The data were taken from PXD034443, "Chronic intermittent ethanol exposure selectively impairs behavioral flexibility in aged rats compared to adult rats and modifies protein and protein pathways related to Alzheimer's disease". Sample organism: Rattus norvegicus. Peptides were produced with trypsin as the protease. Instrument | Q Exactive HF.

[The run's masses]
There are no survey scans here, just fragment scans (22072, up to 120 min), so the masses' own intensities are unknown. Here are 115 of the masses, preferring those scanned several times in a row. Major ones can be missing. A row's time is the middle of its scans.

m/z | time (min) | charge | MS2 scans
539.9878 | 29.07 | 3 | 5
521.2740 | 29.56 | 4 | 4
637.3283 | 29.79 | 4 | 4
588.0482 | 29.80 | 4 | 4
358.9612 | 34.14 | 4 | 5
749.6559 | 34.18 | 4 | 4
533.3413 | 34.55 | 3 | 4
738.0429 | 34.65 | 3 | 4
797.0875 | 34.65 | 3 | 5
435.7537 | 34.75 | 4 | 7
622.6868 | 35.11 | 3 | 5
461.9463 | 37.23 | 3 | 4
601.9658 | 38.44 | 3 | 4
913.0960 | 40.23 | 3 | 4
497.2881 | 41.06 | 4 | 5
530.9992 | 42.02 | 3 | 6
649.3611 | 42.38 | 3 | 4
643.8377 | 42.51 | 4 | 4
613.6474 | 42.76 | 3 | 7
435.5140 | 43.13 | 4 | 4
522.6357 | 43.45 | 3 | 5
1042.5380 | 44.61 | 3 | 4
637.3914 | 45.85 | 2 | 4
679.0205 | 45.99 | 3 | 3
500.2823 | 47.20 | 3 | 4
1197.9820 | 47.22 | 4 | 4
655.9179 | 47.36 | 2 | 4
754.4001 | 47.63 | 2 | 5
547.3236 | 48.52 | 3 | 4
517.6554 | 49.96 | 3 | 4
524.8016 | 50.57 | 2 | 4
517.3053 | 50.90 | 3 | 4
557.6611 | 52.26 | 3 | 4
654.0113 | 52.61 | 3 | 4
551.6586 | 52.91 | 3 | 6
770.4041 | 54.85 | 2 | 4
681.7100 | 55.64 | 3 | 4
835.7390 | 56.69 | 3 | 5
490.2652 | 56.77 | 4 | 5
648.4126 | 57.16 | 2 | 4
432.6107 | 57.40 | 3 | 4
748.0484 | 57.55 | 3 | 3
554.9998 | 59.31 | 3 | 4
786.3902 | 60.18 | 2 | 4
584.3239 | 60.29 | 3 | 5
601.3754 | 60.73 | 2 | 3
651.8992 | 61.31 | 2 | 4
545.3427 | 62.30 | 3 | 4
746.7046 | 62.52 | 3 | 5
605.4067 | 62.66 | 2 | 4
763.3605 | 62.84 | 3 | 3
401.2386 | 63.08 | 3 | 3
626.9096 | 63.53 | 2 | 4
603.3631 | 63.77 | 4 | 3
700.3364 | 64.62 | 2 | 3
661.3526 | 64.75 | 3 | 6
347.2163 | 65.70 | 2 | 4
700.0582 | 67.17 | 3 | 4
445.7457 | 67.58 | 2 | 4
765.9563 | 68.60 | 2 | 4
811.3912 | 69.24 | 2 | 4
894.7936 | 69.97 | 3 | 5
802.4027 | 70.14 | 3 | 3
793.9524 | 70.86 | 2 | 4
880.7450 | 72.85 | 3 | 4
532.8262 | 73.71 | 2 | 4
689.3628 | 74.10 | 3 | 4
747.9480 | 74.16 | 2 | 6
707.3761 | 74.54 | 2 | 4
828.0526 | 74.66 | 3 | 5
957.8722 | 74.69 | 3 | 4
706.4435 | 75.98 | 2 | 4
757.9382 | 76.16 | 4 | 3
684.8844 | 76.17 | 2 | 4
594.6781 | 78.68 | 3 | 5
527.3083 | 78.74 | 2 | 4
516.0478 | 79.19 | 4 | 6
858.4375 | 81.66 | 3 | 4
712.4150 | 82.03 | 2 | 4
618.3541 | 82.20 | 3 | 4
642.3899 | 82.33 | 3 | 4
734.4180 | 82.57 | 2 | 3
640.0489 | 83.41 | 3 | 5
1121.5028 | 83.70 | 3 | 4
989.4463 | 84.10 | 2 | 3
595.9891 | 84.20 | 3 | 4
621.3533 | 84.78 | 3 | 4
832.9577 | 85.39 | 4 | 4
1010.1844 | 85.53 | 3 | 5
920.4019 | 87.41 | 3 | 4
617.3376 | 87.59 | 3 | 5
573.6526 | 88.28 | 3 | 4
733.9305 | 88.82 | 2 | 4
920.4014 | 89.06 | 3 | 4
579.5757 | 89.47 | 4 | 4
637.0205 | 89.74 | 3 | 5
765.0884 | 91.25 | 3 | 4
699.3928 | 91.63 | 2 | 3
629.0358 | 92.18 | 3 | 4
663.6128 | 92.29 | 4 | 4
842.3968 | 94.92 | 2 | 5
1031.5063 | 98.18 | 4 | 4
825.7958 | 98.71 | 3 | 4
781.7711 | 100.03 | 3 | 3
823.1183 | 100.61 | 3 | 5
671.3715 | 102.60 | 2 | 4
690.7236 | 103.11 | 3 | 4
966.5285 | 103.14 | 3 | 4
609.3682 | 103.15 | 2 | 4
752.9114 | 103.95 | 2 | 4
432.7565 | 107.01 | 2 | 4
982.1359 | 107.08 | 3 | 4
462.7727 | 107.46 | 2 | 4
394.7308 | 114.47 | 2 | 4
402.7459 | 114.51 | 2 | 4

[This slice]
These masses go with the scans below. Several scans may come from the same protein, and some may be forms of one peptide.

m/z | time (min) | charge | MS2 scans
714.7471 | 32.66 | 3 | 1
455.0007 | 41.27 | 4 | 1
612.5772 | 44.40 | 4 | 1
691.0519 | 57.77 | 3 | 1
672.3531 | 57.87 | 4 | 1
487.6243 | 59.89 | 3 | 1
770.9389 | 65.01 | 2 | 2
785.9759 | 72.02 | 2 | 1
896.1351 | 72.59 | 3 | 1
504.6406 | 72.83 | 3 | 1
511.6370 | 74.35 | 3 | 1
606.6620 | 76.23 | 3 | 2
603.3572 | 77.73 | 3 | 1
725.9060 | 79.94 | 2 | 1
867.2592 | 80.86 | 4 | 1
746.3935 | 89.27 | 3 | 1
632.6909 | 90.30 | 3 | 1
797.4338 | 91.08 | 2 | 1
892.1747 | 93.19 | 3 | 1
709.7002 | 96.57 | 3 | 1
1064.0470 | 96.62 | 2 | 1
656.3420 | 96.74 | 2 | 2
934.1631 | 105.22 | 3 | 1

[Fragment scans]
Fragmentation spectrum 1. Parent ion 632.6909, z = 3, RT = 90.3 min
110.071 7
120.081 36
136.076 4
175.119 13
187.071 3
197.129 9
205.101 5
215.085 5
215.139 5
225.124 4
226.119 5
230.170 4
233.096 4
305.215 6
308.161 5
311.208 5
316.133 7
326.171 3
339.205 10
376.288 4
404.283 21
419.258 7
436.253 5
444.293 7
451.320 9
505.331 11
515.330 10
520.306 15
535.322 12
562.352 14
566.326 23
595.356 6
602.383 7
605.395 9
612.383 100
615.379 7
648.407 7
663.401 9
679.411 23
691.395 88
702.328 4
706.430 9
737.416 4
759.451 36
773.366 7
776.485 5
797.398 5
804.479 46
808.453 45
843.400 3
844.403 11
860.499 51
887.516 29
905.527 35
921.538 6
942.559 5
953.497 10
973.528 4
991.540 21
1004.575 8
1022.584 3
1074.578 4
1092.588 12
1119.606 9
What each peak is: Imm-F (120.081) | y_1+ (175.119) | internal-GE (187.071) | internal-LT-H2O (197.129) | internal-TM-CO (205.101) | internal-TM-H2O (215.085) | internal-LT (215.139) | internal-PAG (226.119) | internal-TM (233.096) | cleaved tag (305.215) | internal-PAGI (339.205) | a_1+ (376.288) | b_1+ (404.283) | y_4+ (444.293) | b_2+ (505.331) | y_5+ (515.330) | b_3+ (562.352) | y_6-NH3+ (595.356) | y_6+ (612.383) | a_4+ (663.401) | b_4+ (691.395) | y_7+ (759.451) | a_5+ (776.485) | b_5+ (804.479) | y_8+ (860.499) | b_6-H2O+ (887.516) | b_6+ (905.527) | y_9-H2O+ (973.528) | y_9+ (991.540) | y_10-H2O+ (1074.578) | y_10+ (1092.588) | b_8-H2O+ (1119.606)
Candidates:
#1 (tmtpro)-VTGELTMTFPAGIVR: 0.99

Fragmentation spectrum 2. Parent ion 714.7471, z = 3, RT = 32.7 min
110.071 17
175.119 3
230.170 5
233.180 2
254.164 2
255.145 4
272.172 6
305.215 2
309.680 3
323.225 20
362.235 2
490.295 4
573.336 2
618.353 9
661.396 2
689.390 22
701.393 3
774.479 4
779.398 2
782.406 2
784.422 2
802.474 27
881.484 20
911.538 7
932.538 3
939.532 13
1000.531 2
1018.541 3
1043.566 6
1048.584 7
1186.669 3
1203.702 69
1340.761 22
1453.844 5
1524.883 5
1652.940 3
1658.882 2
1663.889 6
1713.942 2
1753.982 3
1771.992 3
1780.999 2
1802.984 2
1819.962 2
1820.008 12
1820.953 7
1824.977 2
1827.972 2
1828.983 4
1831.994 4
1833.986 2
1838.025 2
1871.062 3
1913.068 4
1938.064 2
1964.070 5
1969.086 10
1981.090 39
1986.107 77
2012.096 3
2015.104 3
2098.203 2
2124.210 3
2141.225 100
What each peak is: -
Candidates: none found

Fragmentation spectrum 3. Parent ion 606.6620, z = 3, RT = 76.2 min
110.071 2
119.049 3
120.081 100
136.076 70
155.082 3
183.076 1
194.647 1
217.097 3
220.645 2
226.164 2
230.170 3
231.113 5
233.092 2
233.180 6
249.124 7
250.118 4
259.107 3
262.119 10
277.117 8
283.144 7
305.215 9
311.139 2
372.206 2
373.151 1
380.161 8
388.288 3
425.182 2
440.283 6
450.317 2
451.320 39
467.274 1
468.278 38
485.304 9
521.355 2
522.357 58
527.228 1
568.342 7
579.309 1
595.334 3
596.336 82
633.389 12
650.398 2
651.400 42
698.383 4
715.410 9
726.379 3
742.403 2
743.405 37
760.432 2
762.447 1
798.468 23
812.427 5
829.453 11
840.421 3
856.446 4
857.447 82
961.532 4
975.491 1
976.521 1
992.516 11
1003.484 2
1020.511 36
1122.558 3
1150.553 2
What each peak is: Imm-F (120.081) | Imm-Y (136.076) | y_1++ (226.164) | internal-FE-CO (249.124) | internal-FE-H2O (259.107) | internal-FN (262.119) | internal-FE (277.117) | internal-YF-CO (283.144) | cleaved tag (305.215) | internal-YF (311.139) | internal-FNY (425.182) | a_1+ (440.283) | y_1+ (451.320) | b_1+ (468.278) | y_2+ (522.357) | a_2+ (568.342) | b_2-NH3+ (579.309) | b_2+ (596.336) | y_3-H2O+ (633.389) | y_3+ (651.400) | a_3+ (715.410) | b_3-NH3+ (726.379) | b_3+ (743.405) | y_4+ (798.468) | a_4+ (829.453) | b_4-NH3+ (840.421) | b_4+ (857.447) | y_5+ (961.532) | a_5+ (992.516) | b_5-NH3+ (1003.484) | b_5+ (1020.511) | b_6-NH3+ (1150.553)
Candidates:
#1 (tmtpro)-YQFNYFEAK(tmtpro): 0.99

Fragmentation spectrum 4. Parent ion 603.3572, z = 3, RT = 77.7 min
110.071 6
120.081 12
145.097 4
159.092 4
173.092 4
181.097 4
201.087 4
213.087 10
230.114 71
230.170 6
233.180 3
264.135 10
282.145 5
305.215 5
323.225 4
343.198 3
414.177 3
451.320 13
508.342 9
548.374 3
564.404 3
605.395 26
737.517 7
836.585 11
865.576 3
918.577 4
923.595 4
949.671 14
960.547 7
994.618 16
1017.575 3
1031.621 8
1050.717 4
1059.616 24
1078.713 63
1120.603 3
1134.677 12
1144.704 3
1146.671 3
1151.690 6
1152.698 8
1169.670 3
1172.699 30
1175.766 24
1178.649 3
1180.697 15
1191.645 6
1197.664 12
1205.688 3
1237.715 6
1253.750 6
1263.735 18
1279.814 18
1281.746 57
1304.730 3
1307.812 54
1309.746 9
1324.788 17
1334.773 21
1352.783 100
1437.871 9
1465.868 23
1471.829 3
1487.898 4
What each peak is: internal-TA-CO (145.097) | Imm-W (159.092) | internal-TA (173.092) | y_2-NH3+ (213.087) | y_2+ (230.114) | cleaved tag (305.215) | y_3+ (343.198) | b_1+ (737.517) | b_2+ (865.576) | b_3+ (994.618) | a_4+ (1152.698) | b_4+ (1180.697) | a_5+ (1253.750) | b_5-H2O+ (1263.735) | b_5+ (1281.746) | a_6+ (1324.788) | b_6-H2O+ (1334.773) | b_6+ (1352.783) | a_7+ (1437.871) | b_7+ (1465.868)
Candidates:
#1 (tmtpro)-K(tmtpro)QEWTAIIPN: 0.99

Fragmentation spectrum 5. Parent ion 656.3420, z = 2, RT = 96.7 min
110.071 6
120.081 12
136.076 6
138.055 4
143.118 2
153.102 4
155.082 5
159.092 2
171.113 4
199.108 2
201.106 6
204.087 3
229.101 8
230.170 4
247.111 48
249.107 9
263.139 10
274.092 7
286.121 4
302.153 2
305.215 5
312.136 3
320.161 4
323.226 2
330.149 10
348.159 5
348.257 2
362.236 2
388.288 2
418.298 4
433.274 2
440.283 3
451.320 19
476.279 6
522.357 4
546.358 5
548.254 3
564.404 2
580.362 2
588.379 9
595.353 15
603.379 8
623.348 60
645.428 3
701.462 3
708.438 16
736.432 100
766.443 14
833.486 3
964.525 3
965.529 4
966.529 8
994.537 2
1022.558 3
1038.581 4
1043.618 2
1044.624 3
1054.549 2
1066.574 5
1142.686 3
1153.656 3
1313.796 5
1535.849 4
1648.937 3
What each peak is: Imm-F (120.081) | internal-TP-CO (171.113) | internal-TP (199.108) | y_2-H2O+ (229.101) | y_2+ (247.111) | cleaved tag (305.215) | y_3-H2O+ (330.149) | y_3+ (348.159) | b_1+ (362.236) | b_3+ (476.279) | a_4+ (595.353) | b_4+ (623.348) | a_5+ (708.438) | b_5+ (736.432) | b_6+ (833.486) | b_7+ (964.525)
Candidates:
#1 (tmtpro)-GGGFLPMTPM: 0.99

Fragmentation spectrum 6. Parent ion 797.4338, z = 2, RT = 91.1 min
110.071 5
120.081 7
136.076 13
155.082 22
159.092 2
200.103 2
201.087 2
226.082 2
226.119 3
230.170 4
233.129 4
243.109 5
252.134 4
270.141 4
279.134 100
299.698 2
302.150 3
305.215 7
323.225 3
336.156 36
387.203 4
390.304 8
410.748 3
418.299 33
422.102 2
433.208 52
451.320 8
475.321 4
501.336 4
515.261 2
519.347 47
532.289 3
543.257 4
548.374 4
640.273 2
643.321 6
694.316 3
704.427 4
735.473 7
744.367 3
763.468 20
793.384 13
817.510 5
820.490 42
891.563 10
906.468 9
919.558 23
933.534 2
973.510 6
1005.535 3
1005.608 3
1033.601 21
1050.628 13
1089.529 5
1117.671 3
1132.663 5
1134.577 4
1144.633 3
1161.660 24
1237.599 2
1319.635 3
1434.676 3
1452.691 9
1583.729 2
What each peak is: Imm-F (120.081) | Imm-Y (136.076) | internal-PG (155.082) | internal-QP (226.119) | internal-NQ (243.109) | internal-PGP (252.134) | y_2+ (279.134) | internal-PFG (302.150) | cleaved tag (305.215) | y_3+ (336.156) | a_1+ (390.304) | b_1+ (418.299) | y_4+ (433.208) | b_2-H2O+ (501.336) | internal-PFGVN (515.261) | b_2+ (519.347) | internal-PFGVNQ (643.321) | a_4+ (735.473) | b_4+ (763.468) | b_5+ (820.490) | a_6+ (891.563) | b_6+ (919.558) | a_7+ (1005.608) | b_7+ (1033.601) | b_8-NH3+ (1144.633) | b_8+ (1161.660)
Candidates:
#1 (tmtpro)-ITPFGVNQPGPY: 0.99

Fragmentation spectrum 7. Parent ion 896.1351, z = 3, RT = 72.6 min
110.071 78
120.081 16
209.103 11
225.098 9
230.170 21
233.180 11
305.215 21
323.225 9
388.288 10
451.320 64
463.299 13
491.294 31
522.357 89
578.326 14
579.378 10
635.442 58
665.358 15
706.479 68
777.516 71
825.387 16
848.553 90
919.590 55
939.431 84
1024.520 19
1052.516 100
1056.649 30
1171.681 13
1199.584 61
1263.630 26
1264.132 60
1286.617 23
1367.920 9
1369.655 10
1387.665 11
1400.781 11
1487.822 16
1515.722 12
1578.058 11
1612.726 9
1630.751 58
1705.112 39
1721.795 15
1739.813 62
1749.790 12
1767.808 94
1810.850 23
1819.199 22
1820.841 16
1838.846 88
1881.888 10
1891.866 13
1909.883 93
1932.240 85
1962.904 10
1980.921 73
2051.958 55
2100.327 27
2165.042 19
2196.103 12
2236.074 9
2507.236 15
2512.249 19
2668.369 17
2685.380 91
What each peak is: Imm-H (110.071) | Imm-F (120.081) | internal-HA (209.103) | cleaved tag (305.215) | y_1+ (451.320) | a_1+ (463.299) | b_1+ (491.294) | y_2+ (522.357) | b_2+ (578.326) | y_3+ (635.442) | b_3+ (665.358) | y_4+ (706.479) | y_5+ (777.516) | b_4+ (825.387) | y_6+ (848.553) | y_7+ (919.590) | b_5+ (939.431) | a_6+ (1024.520) | b_6+ (1052.516) | y_8+ (1056.649) | y_9+ (1171.681) | b_7+ (1199.584) | b_8+ (1286.617) | b_9-H2O+ (1369.655) | b_9+ (1387.665) | y_11+ (1400.781) | y_12+ (1487.822) | b_10+ (1515.722) | b_11-H2O+ (1612.726) | b_11+ (1630.751) | a_12+ (1739.813) | b_12-H2O+ (1749.790) | b_12+ (1767.808) | a_13+ (1810.850) | b_13-H2O+ (1820.841) | b_13+ (1838.846) | a_14+ (1881.888) | b_14-H2O+ (1891.866) | b_14+ (1909.883) | b_15-H2O+ (1962.904) | b_15+ (1980.921) | b_16+ (2051.958) | b_17+ (2165.042) | y_18+ (2196.103) | b_18+ (2236.074)
Candidates:
#1 (tmtpro)-WSSC(cam)NIFSTQDHAAAAIAK(tmtpro): 0.99

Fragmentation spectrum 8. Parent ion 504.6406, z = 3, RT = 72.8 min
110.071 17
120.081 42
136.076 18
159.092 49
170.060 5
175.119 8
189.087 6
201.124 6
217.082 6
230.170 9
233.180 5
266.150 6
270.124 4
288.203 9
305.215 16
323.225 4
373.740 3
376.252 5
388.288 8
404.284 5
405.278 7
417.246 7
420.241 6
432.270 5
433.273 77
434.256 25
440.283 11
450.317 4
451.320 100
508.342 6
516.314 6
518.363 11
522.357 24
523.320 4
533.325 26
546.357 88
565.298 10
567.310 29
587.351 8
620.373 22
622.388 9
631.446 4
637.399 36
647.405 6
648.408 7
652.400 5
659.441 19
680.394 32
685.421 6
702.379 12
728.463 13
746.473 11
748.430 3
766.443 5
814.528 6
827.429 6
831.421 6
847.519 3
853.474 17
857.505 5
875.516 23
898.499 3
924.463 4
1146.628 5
What each peak is: Imm-W (159.092) | internal-SE-CO (189.087) | internal-IS (201.124) | internal-SE (217.082) | cleaved tag (305.215) | a_1+ (405.278) | b_1+ (433.273) | y_1+ (451.320) | a_2+ (518.363) | b_2+ (546.357) | y_2-NH3+ (620.373) | a_3+ (631.446) | y_2+ (637.399) | b_3+ (659.441) | b_4-H2O+ (728.463) | b_4+ (746.473) | y_3-H2O+ (748.430) | y_3+ (766.443) | a_5+ (847.519) | y_4+ (853.474) | b_5-H2O+ (857.505) | b_5+ (875.516)
Candidates:
#1 (tmtpro)-QLISEWK(tmtpro): 0.99

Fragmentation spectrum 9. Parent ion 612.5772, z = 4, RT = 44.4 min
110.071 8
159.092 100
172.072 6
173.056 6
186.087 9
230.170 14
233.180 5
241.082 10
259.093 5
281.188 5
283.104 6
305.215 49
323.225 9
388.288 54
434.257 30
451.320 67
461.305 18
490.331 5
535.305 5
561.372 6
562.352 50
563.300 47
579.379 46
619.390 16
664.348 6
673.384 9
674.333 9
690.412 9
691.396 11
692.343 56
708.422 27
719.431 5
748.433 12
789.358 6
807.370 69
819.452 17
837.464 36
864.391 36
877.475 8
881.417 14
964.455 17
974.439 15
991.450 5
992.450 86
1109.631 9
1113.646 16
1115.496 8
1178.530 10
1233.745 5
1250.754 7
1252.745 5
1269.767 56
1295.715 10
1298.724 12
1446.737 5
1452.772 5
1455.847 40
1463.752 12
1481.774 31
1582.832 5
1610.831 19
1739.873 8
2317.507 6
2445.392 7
What each peak is: Imm-W (159.092) | internal-DG (173.056) | internal-GQ (186.087) | internal-EE-H2O (241.082) | internal-EE (259.093) | cleaved tag (305.215) | b_1+ (434.257) | y_1+ (451.320) | a_2+ (535.305) | y_2-H2O+ (561.372) | y_2-NH3+ (562.352) | b_2+ (563.300) | y_2+ (579.379) | internal-WK(tmtpro) (619.390) | a_3+ (664.348) | b_3-H2O+ (674.333) | y_3-H2O+ (690.412) | y_3-NH3+ (691.396) | b_3+ (692.343) | y_3+ (708.422) | internal-WK(tmtpro)E (748.433) | b_4-H2O+ (789.358) | b_4+ (807.370) | y_4-H2O+ (819.452) | y_4+ (837.464) | b_5+ (864.391) | internal-WK(tmtpro)EE (877.475) | a_6+ (964.455) | b_6-H2O+ (974.439) | b_6+ (992.450) | b_7+ (1178.530) | y_5-NH3+ (1252.745) | y_5+ (1269.767) | y_6+ (1455.847) | a_8+ (1582.832) | b_8+ (1610.831) | b_9+ (1739.873)
Candidates:
#1 (tmtpro)-EEEDGQWK(tmtpro)EEQK(tmtpro): 0.99

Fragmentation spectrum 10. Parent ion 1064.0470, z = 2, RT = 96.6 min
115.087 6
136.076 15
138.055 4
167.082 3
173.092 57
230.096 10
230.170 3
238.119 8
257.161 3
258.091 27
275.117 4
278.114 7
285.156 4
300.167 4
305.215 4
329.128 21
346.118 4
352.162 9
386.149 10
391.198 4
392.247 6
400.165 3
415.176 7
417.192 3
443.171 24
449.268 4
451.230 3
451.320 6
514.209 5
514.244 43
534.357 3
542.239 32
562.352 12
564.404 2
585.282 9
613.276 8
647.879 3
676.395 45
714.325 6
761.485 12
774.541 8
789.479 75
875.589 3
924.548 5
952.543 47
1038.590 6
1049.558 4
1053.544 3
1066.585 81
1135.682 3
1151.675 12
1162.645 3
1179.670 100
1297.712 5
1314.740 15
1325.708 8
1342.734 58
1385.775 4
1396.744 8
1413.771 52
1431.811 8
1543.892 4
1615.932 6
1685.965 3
What each peak is: Imm-Y (136.076) | y_2+ (173.092) | internal-PC(cam)-CO (230.096) | internal-PC(cam) (258.091) | internal-YN (278.114) | internal-GLN (285.156) | cleaved tag (305.215) | internal-APC(cam) (329.128) | internal-C(cam)AGG (346.118) | internal-PC(cam)AG (386.149) | internal-NIY (391.198) | b_1+ (392.247) | internal-APC(cam)A (400.165) | internal-PC(cam)AGG (443.171) | b_2+ (449.268) | a_3+ (534.357) | internal-PC(cam)AGGV (542.239) | b_3+ (562.352) | b_4+ (676.395) | y_8+ (714.325) | a_5+ (761.485) | b_5+ (789.479) | a_6+ (924.548) | b_6+ (952.543) | a_7+ (1038.590) | b_7-NH3+ (1049.558) | b_7+ (1066.585) | a_8+ (1151.675) | b_8-NH3+ (1162.645) | b_8+ (1179.670) | a_9+ (1314.740) | b_9-NH3+ (1325.708) | b_9+ (1342.734) | a_10+ (1385.775) | b_10-NH3+ (1396.744) | b_10+ (1413.771)
Candidates:
#1 (tmtpro)-SGLNIYNLYAPC(cam)AGGVPG: 0.99

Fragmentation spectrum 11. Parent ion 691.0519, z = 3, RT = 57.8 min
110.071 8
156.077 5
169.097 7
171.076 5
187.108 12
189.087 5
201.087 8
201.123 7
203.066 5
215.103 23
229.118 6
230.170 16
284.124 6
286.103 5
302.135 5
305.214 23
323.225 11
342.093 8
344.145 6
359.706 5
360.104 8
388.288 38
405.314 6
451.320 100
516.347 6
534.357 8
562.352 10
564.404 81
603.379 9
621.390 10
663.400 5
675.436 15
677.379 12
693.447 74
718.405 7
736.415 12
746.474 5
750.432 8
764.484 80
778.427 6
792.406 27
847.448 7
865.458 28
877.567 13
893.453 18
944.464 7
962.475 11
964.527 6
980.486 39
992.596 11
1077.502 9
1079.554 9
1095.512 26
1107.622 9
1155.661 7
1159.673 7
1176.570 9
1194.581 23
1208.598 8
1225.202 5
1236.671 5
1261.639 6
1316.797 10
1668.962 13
What each peak is: internal-ST-H2O (171.076) | a_2+ (187.108) | internal-ST (189.087) | internal-AE (201.087) | internal-DL-CO (201.123) | internal-DS (203.066) | b_2+ (215.103) | internal-DL (229.118) | b_3-H2O+ (284.124) | b_3+ (302.135) | cleaved tag (305.214) | internal-EDD-H2O (342.093) | internal-DDL (344.145) | internal-EDD (360.104) | y_1+ (451.320) | internal-TK(tmtpro)-H2O (516.347) | internal-TK(tmtpro) (534.357) | internal-K(tmtpro)E (562.352) | y_2+ (564.404) | internal-STK(tmtpro)-H2O (603.379) | internal-STK(tmtpro) (621.390) | internal-TK(tmtpro)E (663.400) | y_3-H2O+ (675.436) | internal-K(tmtpro)ED (677.379) | y_3+ (693.447) | internal-DSTK(tmtpro) (736.415) | y_4-H2O+ (746.474) | internal-STK(tmtpro)E (750.432) | y_4+ (764.484) | internal-TK(tmtpro)ED (778.427) | internal-K(tmtpro)EDD (792.406) | y_5+ (877.567) | b_6+ (964.527) | y_6+ (992.596) | b_7+ (1079.554) | y_7+ (1107.622) | b_8-H2O+ (1176.570) | b_8+ (1194.581) | y_8+ (1236.671) | y_9+ (1668.962)
Candidates:
#1 VDSTK(tmtpro)EDDLAELK(tmtpro): 0.99

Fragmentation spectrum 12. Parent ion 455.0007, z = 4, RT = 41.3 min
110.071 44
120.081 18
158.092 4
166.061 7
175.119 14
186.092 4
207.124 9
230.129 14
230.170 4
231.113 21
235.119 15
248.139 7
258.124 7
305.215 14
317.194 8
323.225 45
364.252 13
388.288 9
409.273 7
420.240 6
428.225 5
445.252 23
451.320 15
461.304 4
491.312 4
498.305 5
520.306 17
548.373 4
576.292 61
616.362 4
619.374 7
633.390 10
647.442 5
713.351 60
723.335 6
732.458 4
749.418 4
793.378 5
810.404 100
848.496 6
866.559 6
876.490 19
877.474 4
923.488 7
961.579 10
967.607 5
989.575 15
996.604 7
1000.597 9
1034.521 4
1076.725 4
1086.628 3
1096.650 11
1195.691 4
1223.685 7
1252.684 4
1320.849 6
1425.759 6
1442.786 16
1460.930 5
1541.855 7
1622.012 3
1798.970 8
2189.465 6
What each peak is: Imm-H (110.071) | Imm-F (120.081) | y_1-NH3+ (158.092) | y_1+ (175.119) | internal-PH-CO (207.124) | internal-PH (235.119) | cleaved tag (305.215) | y_3+ (317.194) | y_4-NH3+ (428.225) | y_4+ (445.252) | y_5+ (576.292) | y_6+ (713.351) | b_4-NH3+ (749.418) | y_7-NH3+ (793.378) | y_7+ (810.404) | b_5-H2O+ (876.490) | b_5-NH3+ (877.474) | y_8+ (923.488) | b_6-H2O+ (989.575) | y_9-NH3+ (1034.521) | b_7-H2O+ (1086.628) | b_8-H2O+ (1223.685)
Candidates:
#1 (tmtpro)-QFVSQLPHMQAAR: 0.99

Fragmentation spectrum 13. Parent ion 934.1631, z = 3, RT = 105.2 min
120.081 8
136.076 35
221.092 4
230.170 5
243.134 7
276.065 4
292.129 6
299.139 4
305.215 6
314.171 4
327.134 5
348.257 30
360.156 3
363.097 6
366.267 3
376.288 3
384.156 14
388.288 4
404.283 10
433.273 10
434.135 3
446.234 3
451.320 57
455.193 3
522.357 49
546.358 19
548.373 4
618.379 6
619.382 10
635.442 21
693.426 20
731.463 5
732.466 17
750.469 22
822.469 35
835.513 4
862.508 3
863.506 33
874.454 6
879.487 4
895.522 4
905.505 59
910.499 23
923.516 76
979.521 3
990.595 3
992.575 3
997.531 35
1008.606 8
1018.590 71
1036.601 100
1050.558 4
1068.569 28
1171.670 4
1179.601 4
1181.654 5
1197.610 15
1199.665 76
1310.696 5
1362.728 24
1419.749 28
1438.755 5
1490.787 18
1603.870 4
What each peak is: Imm-F (120.081) | Imm-Y (136.076) | internal-YG (221.092) | internal-LE (243.134) | internal-C(cam)D (276.065) | internal-YGA (292.129) | internal-YY-CO (299.139) | cleaved tag (305.215) | internal-ALE (314.171) | internal-YY (327.134) | internal-SC(cam)D (363.097) | internal-YYG (384.156) | b_1+ (433.273) | internal-ASC(cam)D (434.135) | y_1+ (451.320) | internal-YYGA (455.193) | y_2+ (522.357) | b_2+ (546.358) | y_3+ (635.442) | b_3+ (693.426) | y_4+ (750.469) | b_4+ (822.469) | a_5+ (895.522) | b_5-H2O+ (905.505) | y_5+ (910.499) | b_5+ (923.516) | y_6-H2O+ (979.521) | y_6+ (997.531) | a_6+ (1008.606) | b_6-H2O+ (1018.590) | b_6+ (1036.601) | y_7-H2O+ (1050.558) | y_7+ (1068.569) | a_7+ (1171.670) | y_8-H2O+ (1179.601) | b_7-H2O+ (1181.654) | y_8+ (1197.610) | b_7+ (1199.665) | y_9+ (1310.696) | b_8+ (1362.728) | b_9+ (1419.749) | y_11+ (1438.755) | b_10+ (1490.787) | b_11+ (1603.870)
Candidates:
#1 (tmtpro)-QIFETIYYGALEASC(cam)DLAK(tmtpro): 0.99

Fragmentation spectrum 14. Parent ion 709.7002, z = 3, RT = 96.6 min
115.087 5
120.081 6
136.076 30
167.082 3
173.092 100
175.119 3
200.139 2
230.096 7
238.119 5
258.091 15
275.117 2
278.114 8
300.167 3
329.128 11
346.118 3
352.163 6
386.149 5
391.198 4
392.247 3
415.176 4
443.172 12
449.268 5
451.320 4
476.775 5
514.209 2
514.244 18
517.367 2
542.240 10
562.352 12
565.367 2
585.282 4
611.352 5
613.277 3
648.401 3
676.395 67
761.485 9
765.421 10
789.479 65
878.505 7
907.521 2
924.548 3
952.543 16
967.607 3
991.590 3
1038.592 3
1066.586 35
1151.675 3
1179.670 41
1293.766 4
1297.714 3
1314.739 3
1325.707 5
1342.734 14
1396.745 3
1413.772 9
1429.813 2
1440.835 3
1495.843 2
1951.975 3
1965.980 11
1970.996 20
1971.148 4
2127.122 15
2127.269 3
The same neutral mass as scan 10, in a different charge state and at about the same time. The peaks in common include scan 10's b_4+, b_5+, b_6+, b_7+, b_8+, b_9+, b_10+ and y_2+.
What each peak is: Imm-Y (136.076) | y_2+ (173.092) | internal-PC(cam)-CO (230.096) | internal-PC(cam) (258.091) | internal-YN (278.114) | internal-APC(cam) (329.128) | internal-C(cam)AGG (346.118) | internal-PC(cam)AG (386.149) | internal-NIY (391.198) | b_1+ (392.247) | internal-PC(cam)AGG (443.172) | b_2+ (449.268) | internal-PC(cam)AGGV (542.240) | b_3+ (562.352) | a_4+ (648.401) | b_4+ (676.395) | a_5+ (761.485) | b_5+ (789.479) | a_6+ (924.548) | b_6+ (952.543) | a_7+ (1038.592) | b_7+ (1066.586) | a_8+ (1151.675) | b_8+ (1179.670) | a_9+ (1314.739) | b_9-NH3+ (1325.707) | b_9+ (1342.734) | b_10-NH3+ (1396.745) | b_10+ (1413.772)
Candidates:
#1 (tmtpro)-SGLNIYNLYAPC(cam)AGGVPG: 0.99

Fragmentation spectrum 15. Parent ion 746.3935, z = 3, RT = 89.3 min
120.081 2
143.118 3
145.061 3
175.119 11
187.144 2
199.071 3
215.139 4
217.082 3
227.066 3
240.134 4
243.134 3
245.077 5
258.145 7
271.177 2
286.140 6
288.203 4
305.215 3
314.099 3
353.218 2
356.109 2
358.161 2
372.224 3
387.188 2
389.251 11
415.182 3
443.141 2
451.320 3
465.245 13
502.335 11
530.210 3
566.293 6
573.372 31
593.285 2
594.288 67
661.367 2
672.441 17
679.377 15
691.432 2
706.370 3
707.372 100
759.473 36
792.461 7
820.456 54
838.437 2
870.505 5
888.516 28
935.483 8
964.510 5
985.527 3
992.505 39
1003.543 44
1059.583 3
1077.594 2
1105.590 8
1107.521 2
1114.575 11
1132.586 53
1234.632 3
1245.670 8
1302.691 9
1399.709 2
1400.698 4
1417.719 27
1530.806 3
What each peak is: y_1+ (175.119) | internal-LT-CO (187.144) | internal-ES-H2O (199.071) | internal-LT (215.139) | internal-ES (217.082) | internal-ED-H2O (227.066) | internal-SVA-H2O (240.134) | internal-EL (243.134) | internal-ED (245.077) | internal-SVA (258.145) | y_2-NH3+ (271.177) | internal-IN(deam)G (286.140) | y_2+ (288.203) | cleaved tag (305.215) | internal-IED (358.161) | y_3-NH3+ (372.224) | internal-ESVA (387.188) | y_3+ (389.251) | internal-N(deam)GIE (415.182) | b_1+ (465.245) | y_4+ (502.335) | a_2+ (566.293) | y_5+ (573.372) | b_2+ (594.288) | y_6+ (672.441) | a_3+ (679.377) | b_3+ (707.372) | y_7+ (759.473) | a_4+ (792.461) | b_4+ (820.456) | y_8-H2O+ (870.505) | y_8+ (888.516) | b_5+ (935.483) | a_6+ (964.510) | y_9-H2O+ (985.527) | b_6+ (992.505) | y_9+ (1003.543) | a_7+ (1077.594) | b_7+ (1105.590) | y_10-H2O+ (1114.575) | y_10+ (1132.586) | b_8+ (1234.632) | y_11+ (1245.670) | y_12+ (1302.691) | y_13-H2O+ (1399.709) | y_13-NH3+ (1400.698) | y_13+ (1417.719) | y_14+ (1530.806)
Candidates:
#1 (tmtpro)-C(cam)ELIN(deam)GIEDESVALTLR: 0.99

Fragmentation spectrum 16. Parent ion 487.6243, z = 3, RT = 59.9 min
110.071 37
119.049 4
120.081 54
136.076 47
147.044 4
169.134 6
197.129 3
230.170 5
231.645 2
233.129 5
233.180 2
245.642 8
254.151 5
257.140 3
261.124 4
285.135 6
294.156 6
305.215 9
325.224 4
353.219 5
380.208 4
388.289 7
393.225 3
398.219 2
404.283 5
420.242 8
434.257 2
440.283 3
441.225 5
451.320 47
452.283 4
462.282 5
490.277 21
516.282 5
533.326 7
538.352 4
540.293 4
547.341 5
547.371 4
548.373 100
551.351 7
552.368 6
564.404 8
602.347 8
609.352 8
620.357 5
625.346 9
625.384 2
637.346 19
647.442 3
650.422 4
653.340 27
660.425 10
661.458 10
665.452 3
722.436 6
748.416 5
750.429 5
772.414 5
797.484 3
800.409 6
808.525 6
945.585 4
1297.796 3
What each peak is: Imm-H (110.071) | Imm-F (120.081) | Imm-Y (136.076) | internal-PV-CO (169.134) | internal-PV (197.129) | a_2+ (233.129) | internal-PVG (254.151) | internal-HF-CO (257.140) | b_2+ (261.124) | internal-HF (285.135) | internal-GVH (294.156) | cleaved tag (305.215) | internal-PVGV (353.219) | internal-VGVH (393.225) | internal-HFL (398.219) | internal-GVHF (441.225) | y_1+ (451.320) | internal-PVGVH (490.277) | b_5+ (516.282) | y_2+ (548.373) | a_6+ (625.346) | internal-PVGVHF (637.346) | b_6+ (653.340) | y_3+ (661.458) | a_7+ (772.414) | b_7+ (800.409) | y_4+ (808.525) | y_5+ (945.585) | y_9+ (1297.796)
Candidates:
#1 YPVGVHFLPK(tmtpro): 0.99

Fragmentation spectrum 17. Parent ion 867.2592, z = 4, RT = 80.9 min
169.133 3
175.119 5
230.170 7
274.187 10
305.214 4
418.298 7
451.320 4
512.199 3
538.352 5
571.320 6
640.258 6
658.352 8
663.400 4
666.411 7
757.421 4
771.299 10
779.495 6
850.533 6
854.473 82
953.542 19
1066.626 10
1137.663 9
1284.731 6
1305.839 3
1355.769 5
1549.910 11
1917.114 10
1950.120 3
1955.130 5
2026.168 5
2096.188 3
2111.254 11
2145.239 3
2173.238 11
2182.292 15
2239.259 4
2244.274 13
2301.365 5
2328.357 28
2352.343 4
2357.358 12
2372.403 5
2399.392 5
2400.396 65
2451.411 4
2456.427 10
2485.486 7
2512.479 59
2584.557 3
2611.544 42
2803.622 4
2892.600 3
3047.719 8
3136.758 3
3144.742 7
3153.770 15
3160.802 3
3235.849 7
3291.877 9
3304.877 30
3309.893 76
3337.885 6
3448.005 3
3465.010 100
What each peak is: y_1+ (175.119) | y_2+ (274.187) | cleaved tag (305.214) | b_1+ (418.298) | y_5+ (571.320) | y_6+ (658.352) | b_4+ (663.400) | y_7+ (757.421) | y_8+ (854.473) | y_9+ (953.542) | y_10+ (1066.626) | y_11+ (1137.663) | y_12+ (1284.731) | b_7+ (1305.839) | y_13+ (1355.769) | b_9+ (1549.910) | y_15+ (1917.114) | b_11+ (2111.254) | b_12+ (2182.292) | a_14+ (2372.403) | b_14+ (2400.396) | y_20+ (2803.622) | b_23+ (3291.877)
Candidates:
#1 (tmtpro)-IGTSPLK(tmtpro)EDK(tmtpro)EAFAIVPVSPAEVR: 0.99

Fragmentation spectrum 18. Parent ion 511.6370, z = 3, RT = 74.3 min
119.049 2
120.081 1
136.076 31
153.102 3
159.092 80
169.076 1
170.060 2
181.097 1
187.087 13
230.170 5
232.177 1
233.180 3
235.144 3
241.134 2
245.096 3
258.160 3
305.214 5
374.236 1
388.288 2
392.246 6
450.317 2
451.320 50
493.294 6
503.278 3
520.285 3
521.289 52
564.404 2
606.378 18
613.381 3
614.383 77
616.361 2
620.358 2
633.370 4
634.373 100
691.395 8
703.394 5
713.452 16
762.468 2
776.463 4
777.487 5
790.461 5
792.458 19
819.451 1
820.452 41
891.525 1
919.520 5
What each peak is: Imm-Y (136.076) | Imm-W (159.092) | cleaved tag (305.214) | b_1+ (392.246) | y_1+ (451.320) | a_2+ (493.294) | b_2-H2O+ (503.278) | b_2+ (521.289) | a_3+ (606.378) | y_2+ (614.383) | b_3-H2O+ (616.361) | b_3+ (634.373) | y_3+ (713.452) | a_4+ (792.458) | b_4+ (820.452) | a_5+ (891.525) | b_5+ (919.520)
Candidates:
#1 (tmtpro)-SELWVYK(tmtpro): 0.99

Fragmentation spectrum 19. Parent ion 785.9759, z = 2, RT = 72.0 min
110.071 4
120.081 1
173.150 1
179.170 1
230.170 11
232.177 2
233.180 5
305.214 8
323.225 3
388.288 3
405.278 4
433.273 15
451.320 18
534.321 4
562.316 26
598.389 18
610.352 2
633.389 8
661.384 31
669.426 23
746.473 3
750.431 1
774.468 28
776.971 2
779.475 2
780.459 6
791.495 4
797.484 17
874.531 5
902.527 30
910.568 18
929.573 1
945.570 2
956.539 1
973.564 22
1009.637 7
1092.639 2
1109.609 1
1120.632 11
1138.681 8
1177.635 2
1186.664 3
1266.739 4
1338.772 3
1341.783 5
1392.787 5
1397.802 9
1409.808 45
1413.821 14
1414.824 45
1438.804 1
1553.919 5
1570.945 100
What each peak is: Imm-F (120.081) | cleaved tag (305.214) | a_1+ (405.278) | b_1+ (433.273) | y_1+ (451.320) | a_2+ (534.321) | b_2+ (562.316) | y_2+ (598.389) | a_3+ (633.389) | b_3+ (661.384) | y_3+ (669.426) | a_4+ (746.473) | b_4+ (774.468) | precursor-H2O++ (776.971) | y_4-H2O+ (779.475) | y_4-NH3+ (780.459) | y_4+ (797.484) | a_5+ (874.531) | b_5+ (902.527) | y_5+ (910.568) | a_6+ (945.570) | b_6-NH3+ (956.539) | b_6+ (973.564) | y_6+ (1009.637) | a_7+ (1092.639) | b_7+ (1120.632) | y_7+ (1138.681) | precursor+ (1570.945)
Candidates:
#1 (tmtpro)-QEVLQAFK(tmtpro): 0.99

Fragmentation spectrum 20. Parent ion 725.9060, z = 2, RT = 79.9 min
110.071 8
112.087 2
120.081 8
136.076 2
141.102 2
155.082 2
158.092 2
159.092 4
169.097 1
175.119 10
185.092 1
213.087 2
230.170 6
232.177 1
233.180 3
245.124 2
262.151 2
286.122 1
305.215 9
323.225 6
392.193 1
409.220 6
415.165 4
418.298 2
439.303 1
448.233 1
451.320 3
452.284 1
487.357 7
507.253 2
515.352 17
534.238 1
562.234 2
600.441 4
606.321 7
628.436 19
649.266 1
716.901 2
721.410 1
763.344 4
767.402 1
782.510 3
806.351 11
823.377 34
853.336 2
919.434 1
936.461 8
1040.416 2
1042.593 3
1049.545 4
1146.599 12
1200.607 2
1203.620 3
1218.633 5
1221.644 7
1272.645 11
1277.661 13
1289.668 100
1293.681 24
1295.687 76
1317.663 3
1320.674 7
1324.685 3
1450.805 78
What each peak is: Imm-R-NH3 (112.087) | Imm-F (120.081) | y_1-NH3+ (158.092) | y_1+ (175.119) | y_2-NH3+ (245.124) | y_2+ (262.151) | internal-PGM (286.122) | cleaved tag (305.215) | y_3-NH3+ (392.193) | y_3+ (409.220) | internal-PGME (415.165) | a_2+ (487.357) | b_2+ (515.352) | internal-PGMEF (562.234) | a_3+ (600.441) | b_3+ (628.436) | internal-PGMEFS (649.266) | precursor-H2O++ (716.901) | b_5+ (782.510) | y_7-NH3+ (806.351) | y_7+ (823.377) | y_8-NH3+ (919.434) | y_8+ (936.461) | b_7+ (1042.593) | y_9+ (1049.545) | precursor+ (1450.805)
Candidates:
#1 (tmtpro)-PIIPGMEFSR: 0.99

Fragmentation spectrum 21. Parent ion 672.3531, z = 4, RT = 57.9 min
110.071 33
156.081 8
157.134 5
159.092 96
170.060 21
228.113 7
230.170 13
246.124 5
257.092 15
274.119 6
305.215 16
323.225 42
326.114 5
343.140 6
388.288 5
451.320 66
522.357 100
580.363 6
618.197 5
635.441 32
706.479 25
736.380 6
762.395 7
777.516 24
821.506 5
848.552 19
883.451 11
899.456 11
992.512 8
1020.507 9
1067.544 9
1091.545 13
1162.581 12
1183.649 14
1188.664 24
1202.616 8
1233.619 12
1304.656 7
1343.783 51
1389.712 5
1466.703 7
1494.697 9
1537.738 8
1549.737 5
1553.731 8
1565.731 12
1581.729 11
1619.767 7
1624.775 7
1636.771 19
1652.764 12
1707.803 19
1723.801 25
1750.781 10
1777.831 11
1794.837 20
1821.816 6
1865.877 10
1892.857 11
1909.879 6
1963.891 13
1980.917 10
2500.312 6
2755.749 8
Same neutral mass as scan 7, at another charge, but 15 min earlier. The peaks in common include scan 7's b_14+, b_15+, y_1+, y_2+, y_3+, y_4+, y_5+ and y_6+.
What each peak is: Imm-H (110.071) | Imm-W (159.092) | cleaved tag (305.215) | y_1+ (451.320) | y_2+ (522.357) | y_3+ (635.441) | y_4+ (706.479) | y_5+ (777.516) | y_6+ (848.552) | b_12-NH3+ (1750.781) | b_13-NH3+ (1821.816) | b_14-NH3+ (1892.857) | b_14+ (1909.879) | b_15-NH3+ (1963.891) | b_15+ (1980.917)
Candidates:
#1 (tmtpro)-WSSC(cam)NIFSTQDHAAAAIAK(tmtpro): 0.90

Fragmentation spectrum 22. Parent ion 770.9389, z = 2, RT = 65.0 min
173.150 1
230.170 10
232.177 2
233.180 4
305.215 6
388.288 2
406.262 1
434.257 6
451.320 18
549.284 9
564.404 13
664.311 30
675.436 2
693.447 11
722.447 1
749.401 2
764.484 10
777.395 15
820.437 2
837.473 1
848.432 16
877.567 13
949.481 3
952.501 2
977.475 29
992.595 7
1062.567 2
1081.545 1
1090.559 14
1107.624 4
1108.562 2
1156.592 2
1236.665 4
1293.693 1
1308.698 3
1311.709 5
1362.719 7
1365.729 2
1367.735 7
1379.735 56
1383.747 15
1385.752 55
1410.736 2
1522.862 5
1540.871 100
Against scan 11, this peptide measures about 530.27 Da lighter. Shared peaks include that scan's y_1+, y_2+, y_3+, y_4+, y_5+, y_6+ and y_7+. Shifted by that mass: scan 11's b_6+ to 434.257 (b_1+ here), b_7+ to 549.284 (b_2+ here), b_8+ to 664.311 (b_3+ here).
What each peak is: cleaved tag (305.215) | a_1+ (406.262) | b_1+ (434.257) | y_1+ (451.320) | b_2+ (549.284) | y_2+ (564.404) | b_3+ (664.311) | y_3-H2O+ (675.436) | y_3+ (693.447) | a_4+ (749.401) | y_4+ (764.484) | b_4+ (777.395) | a_5+ (820.437) | b_5+ (848.432) | y_5+ (877.567) | a_6+ (949.481) | b_6+ (977.475) | y_6+ (992.595) | a_7+ (1062.567) | b_7+ (1090.559) | y_7+ (1107.624) | precursor+ (1540.871)
Candidates:
#1 (tmtpro)-EDDLAELK(tmtpro): 0.99

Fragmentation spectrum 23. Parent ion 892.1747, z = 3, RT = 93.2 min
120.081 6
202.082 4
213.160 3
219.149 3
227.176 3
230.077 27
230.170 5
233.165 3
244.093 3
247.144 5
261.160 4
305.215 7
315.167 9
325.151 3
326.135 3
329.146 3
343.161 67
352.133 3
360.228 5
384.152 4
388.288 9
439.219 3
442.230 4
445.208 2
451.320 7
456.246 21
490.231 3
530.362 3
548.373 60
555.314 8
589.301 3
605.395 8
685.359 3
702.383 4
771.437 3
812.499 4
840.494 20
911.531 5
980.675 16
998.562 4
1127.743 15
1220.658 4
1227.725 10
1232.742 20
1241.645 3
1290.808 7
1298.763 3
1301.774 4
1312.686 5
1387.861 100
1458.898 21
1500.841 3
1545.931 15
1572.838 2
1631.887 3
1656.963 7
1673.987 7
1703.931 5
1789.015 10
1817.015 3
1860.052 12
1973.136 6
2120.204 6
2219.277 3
What each peak is: Imm-F (120.081) | a_2+ (202.082) | internal-IV (213.160) | internal-VF-CO (219.149) | internal-LI (227.176) | b_2+ (230.077) | internal-FL-CO (233.165) | internal-DQ (244.093) | internal-VF (247.144) | internal-FL (261.160) | cleaved tag (305.215) | a_3+ (315.167) | b_3-H2O+ (325.151) | b_3-NH3+ (326.135) | b_3+ (343.161) | internal-IVF (360.228) | b_4-NH3+ (439.219) | y_1+ (451.320) | b_4+ (456.246) | y_2-H2O+ (530.362) | y_2+ (548.373) | b_5+ (555.314) | b_6-NH3+ (685.359) | b_6+ (702.383) | internal-PYFK(tmtpro) (840.494) | y_3+ (980.675) | y_4+ (1127.743) | y_5+ (1290.808) | y_6+ (1387.861) | y_7+ (1458.898) | y_8+ (1545.931) | y_9-NH3+ (1656.963) | y_9+ (1673.987) | y_10+ (1789.015) | y_11+ (1860.052) | y_12+ (1973.136) | y_13+ (2120.204) | y_14+ (2219.277)
Candidates:
#1 NDLIVFLADQSAPYFK(tmtpro)PK(tmtpro): 0.99

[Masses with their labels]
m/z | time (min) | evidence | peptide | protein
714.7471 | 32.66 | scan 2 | unassigned | -
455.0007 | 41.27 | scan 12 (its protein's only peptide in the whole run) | (tmtpro)-QFVSQLPHMQAAR | Vps33a (rests on one peptide)
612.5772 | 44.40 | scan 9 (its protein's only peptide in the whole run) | (tmtpro)-EEEDGQWK(tmtpro)EEQK(tmtpro) | Sec13 (rests on one peptide)
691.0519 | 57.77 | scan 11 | VDSTK(tmtpro)EDDLAELK(tmtpro) | Rap1gds1
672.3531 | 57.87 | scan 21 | (tmtpro)-WSSC(cam)NIFSTQDHAAAAIAK(tmtpro) | Ahcy
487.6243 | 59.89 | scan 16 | YPVGVHFLPK(tmtpro) | Ahcy
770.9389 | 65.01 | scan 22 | (tmtpro)-EDDLAELK(tmtpro) | Rap1gds1
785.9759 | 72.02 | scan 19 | (tmtpro)-QEVLQAFK(tmtpro) | Itpr1
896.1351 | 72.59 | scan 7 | (tmtpro)-WSSC(cam)NIFSTQDHAAAAIAK(tmtpro) | Ahcy
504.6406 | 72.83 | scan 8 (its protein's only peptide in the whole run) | (tmtpro)-QLISEWK(tmtpro) | Plppr3 (rests on one peptide)
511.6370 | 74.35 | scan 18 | (tmtpro)-SELWVYK(tmtpro) | Itpr1
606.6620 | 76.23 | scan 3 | (tmtpro)-YQFNYFEAK(tmtpro) | Hapln2
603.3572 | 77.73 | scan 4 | (tmtpro)-K(tmtpro)QEWTAIIPN | Itfg1
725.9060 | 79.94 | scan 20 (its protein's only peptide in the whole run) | (tmtpro)-PIIPGMEFSR | S1pr1 (rests on one peptide)
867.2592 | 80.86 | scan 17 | (tmtpro)-IGTSPLK(tmtpro)EDK(tmtpro)EAFAIVPVSPAEVR | Itpr1
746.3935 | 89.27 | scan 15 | (tmtpro)-C(cam)ELIN(deam)GIEDESVALTLR | Hapln2
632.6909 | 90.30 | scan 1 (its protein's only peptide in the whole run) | (tmtpro)-VTGELTMTFPAGIVR | Fcho1 (rests on one peptide)
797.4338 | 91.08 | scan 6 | (tmtpro)-ITPFGVNQPGPY | Itfg1
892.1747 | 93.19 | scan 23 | NDLIVFLADQSAPYFK(tmtpro)PK(tmtpro) | Itfg1
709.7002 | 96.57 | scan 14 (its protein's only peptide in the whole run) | (tmtpro)-SGLNIYNLYAPC(cam)AGGVPG | Ctsa (rests on one peptide)
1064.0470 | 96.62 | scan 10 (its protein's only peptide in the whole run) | (tmtpro)-SGLNIYNLYAPC(cam)AGGVPG | Ctsa (rests on one peptide)
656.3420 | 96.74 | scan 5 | (tmtpro)-GGGFLPMTPM | Itpr1
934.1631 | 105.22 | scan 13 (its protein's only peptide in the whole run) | (tmtpro)-QIFETIYYGALEASC(cam)DLAK(tmtpro) | Rrm1 (rests on one peptide)

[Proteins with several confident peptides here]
- Scans 3 and 15: 2 peptides of Hyaluronan and proteoglycan link protein 2 (Hapln2, Q9ESM2). These scans cover residues 129-145 and 160-168 of its 341 residues.
- Scans 4, 6 and 23: 3 peptides of Integrin alpha FG-GAP repeat containing 1 (Itfg1, A6KDC8). These scans cover residues 70-87, 455-466 and 528-537 of its 610 residues.
- Scans 5, 17, 18 and 19: 4 peptides of Inositol 1,4,5-trisphosphate-gated calcium channel ITPR1 (Itpr1, P29994). These scans cover residues 418-441, 938-947, 1091-1098 and 1129-1135 of its 2750 residues.
- Scans 7, 16 and 21: 2 peptides of Adenosylhomocysteinase (Ahcy, P10760). These scans cover residues 76-94 and 379-388 of its 432 residues.
- Scans 11 and 22: 2 peptides of Rap1 GTPase-GDP dissociation stimulator 1 (Rap1gds1, A0A0G2K1D2). These scans cover residues 278-290 of its 607 residues.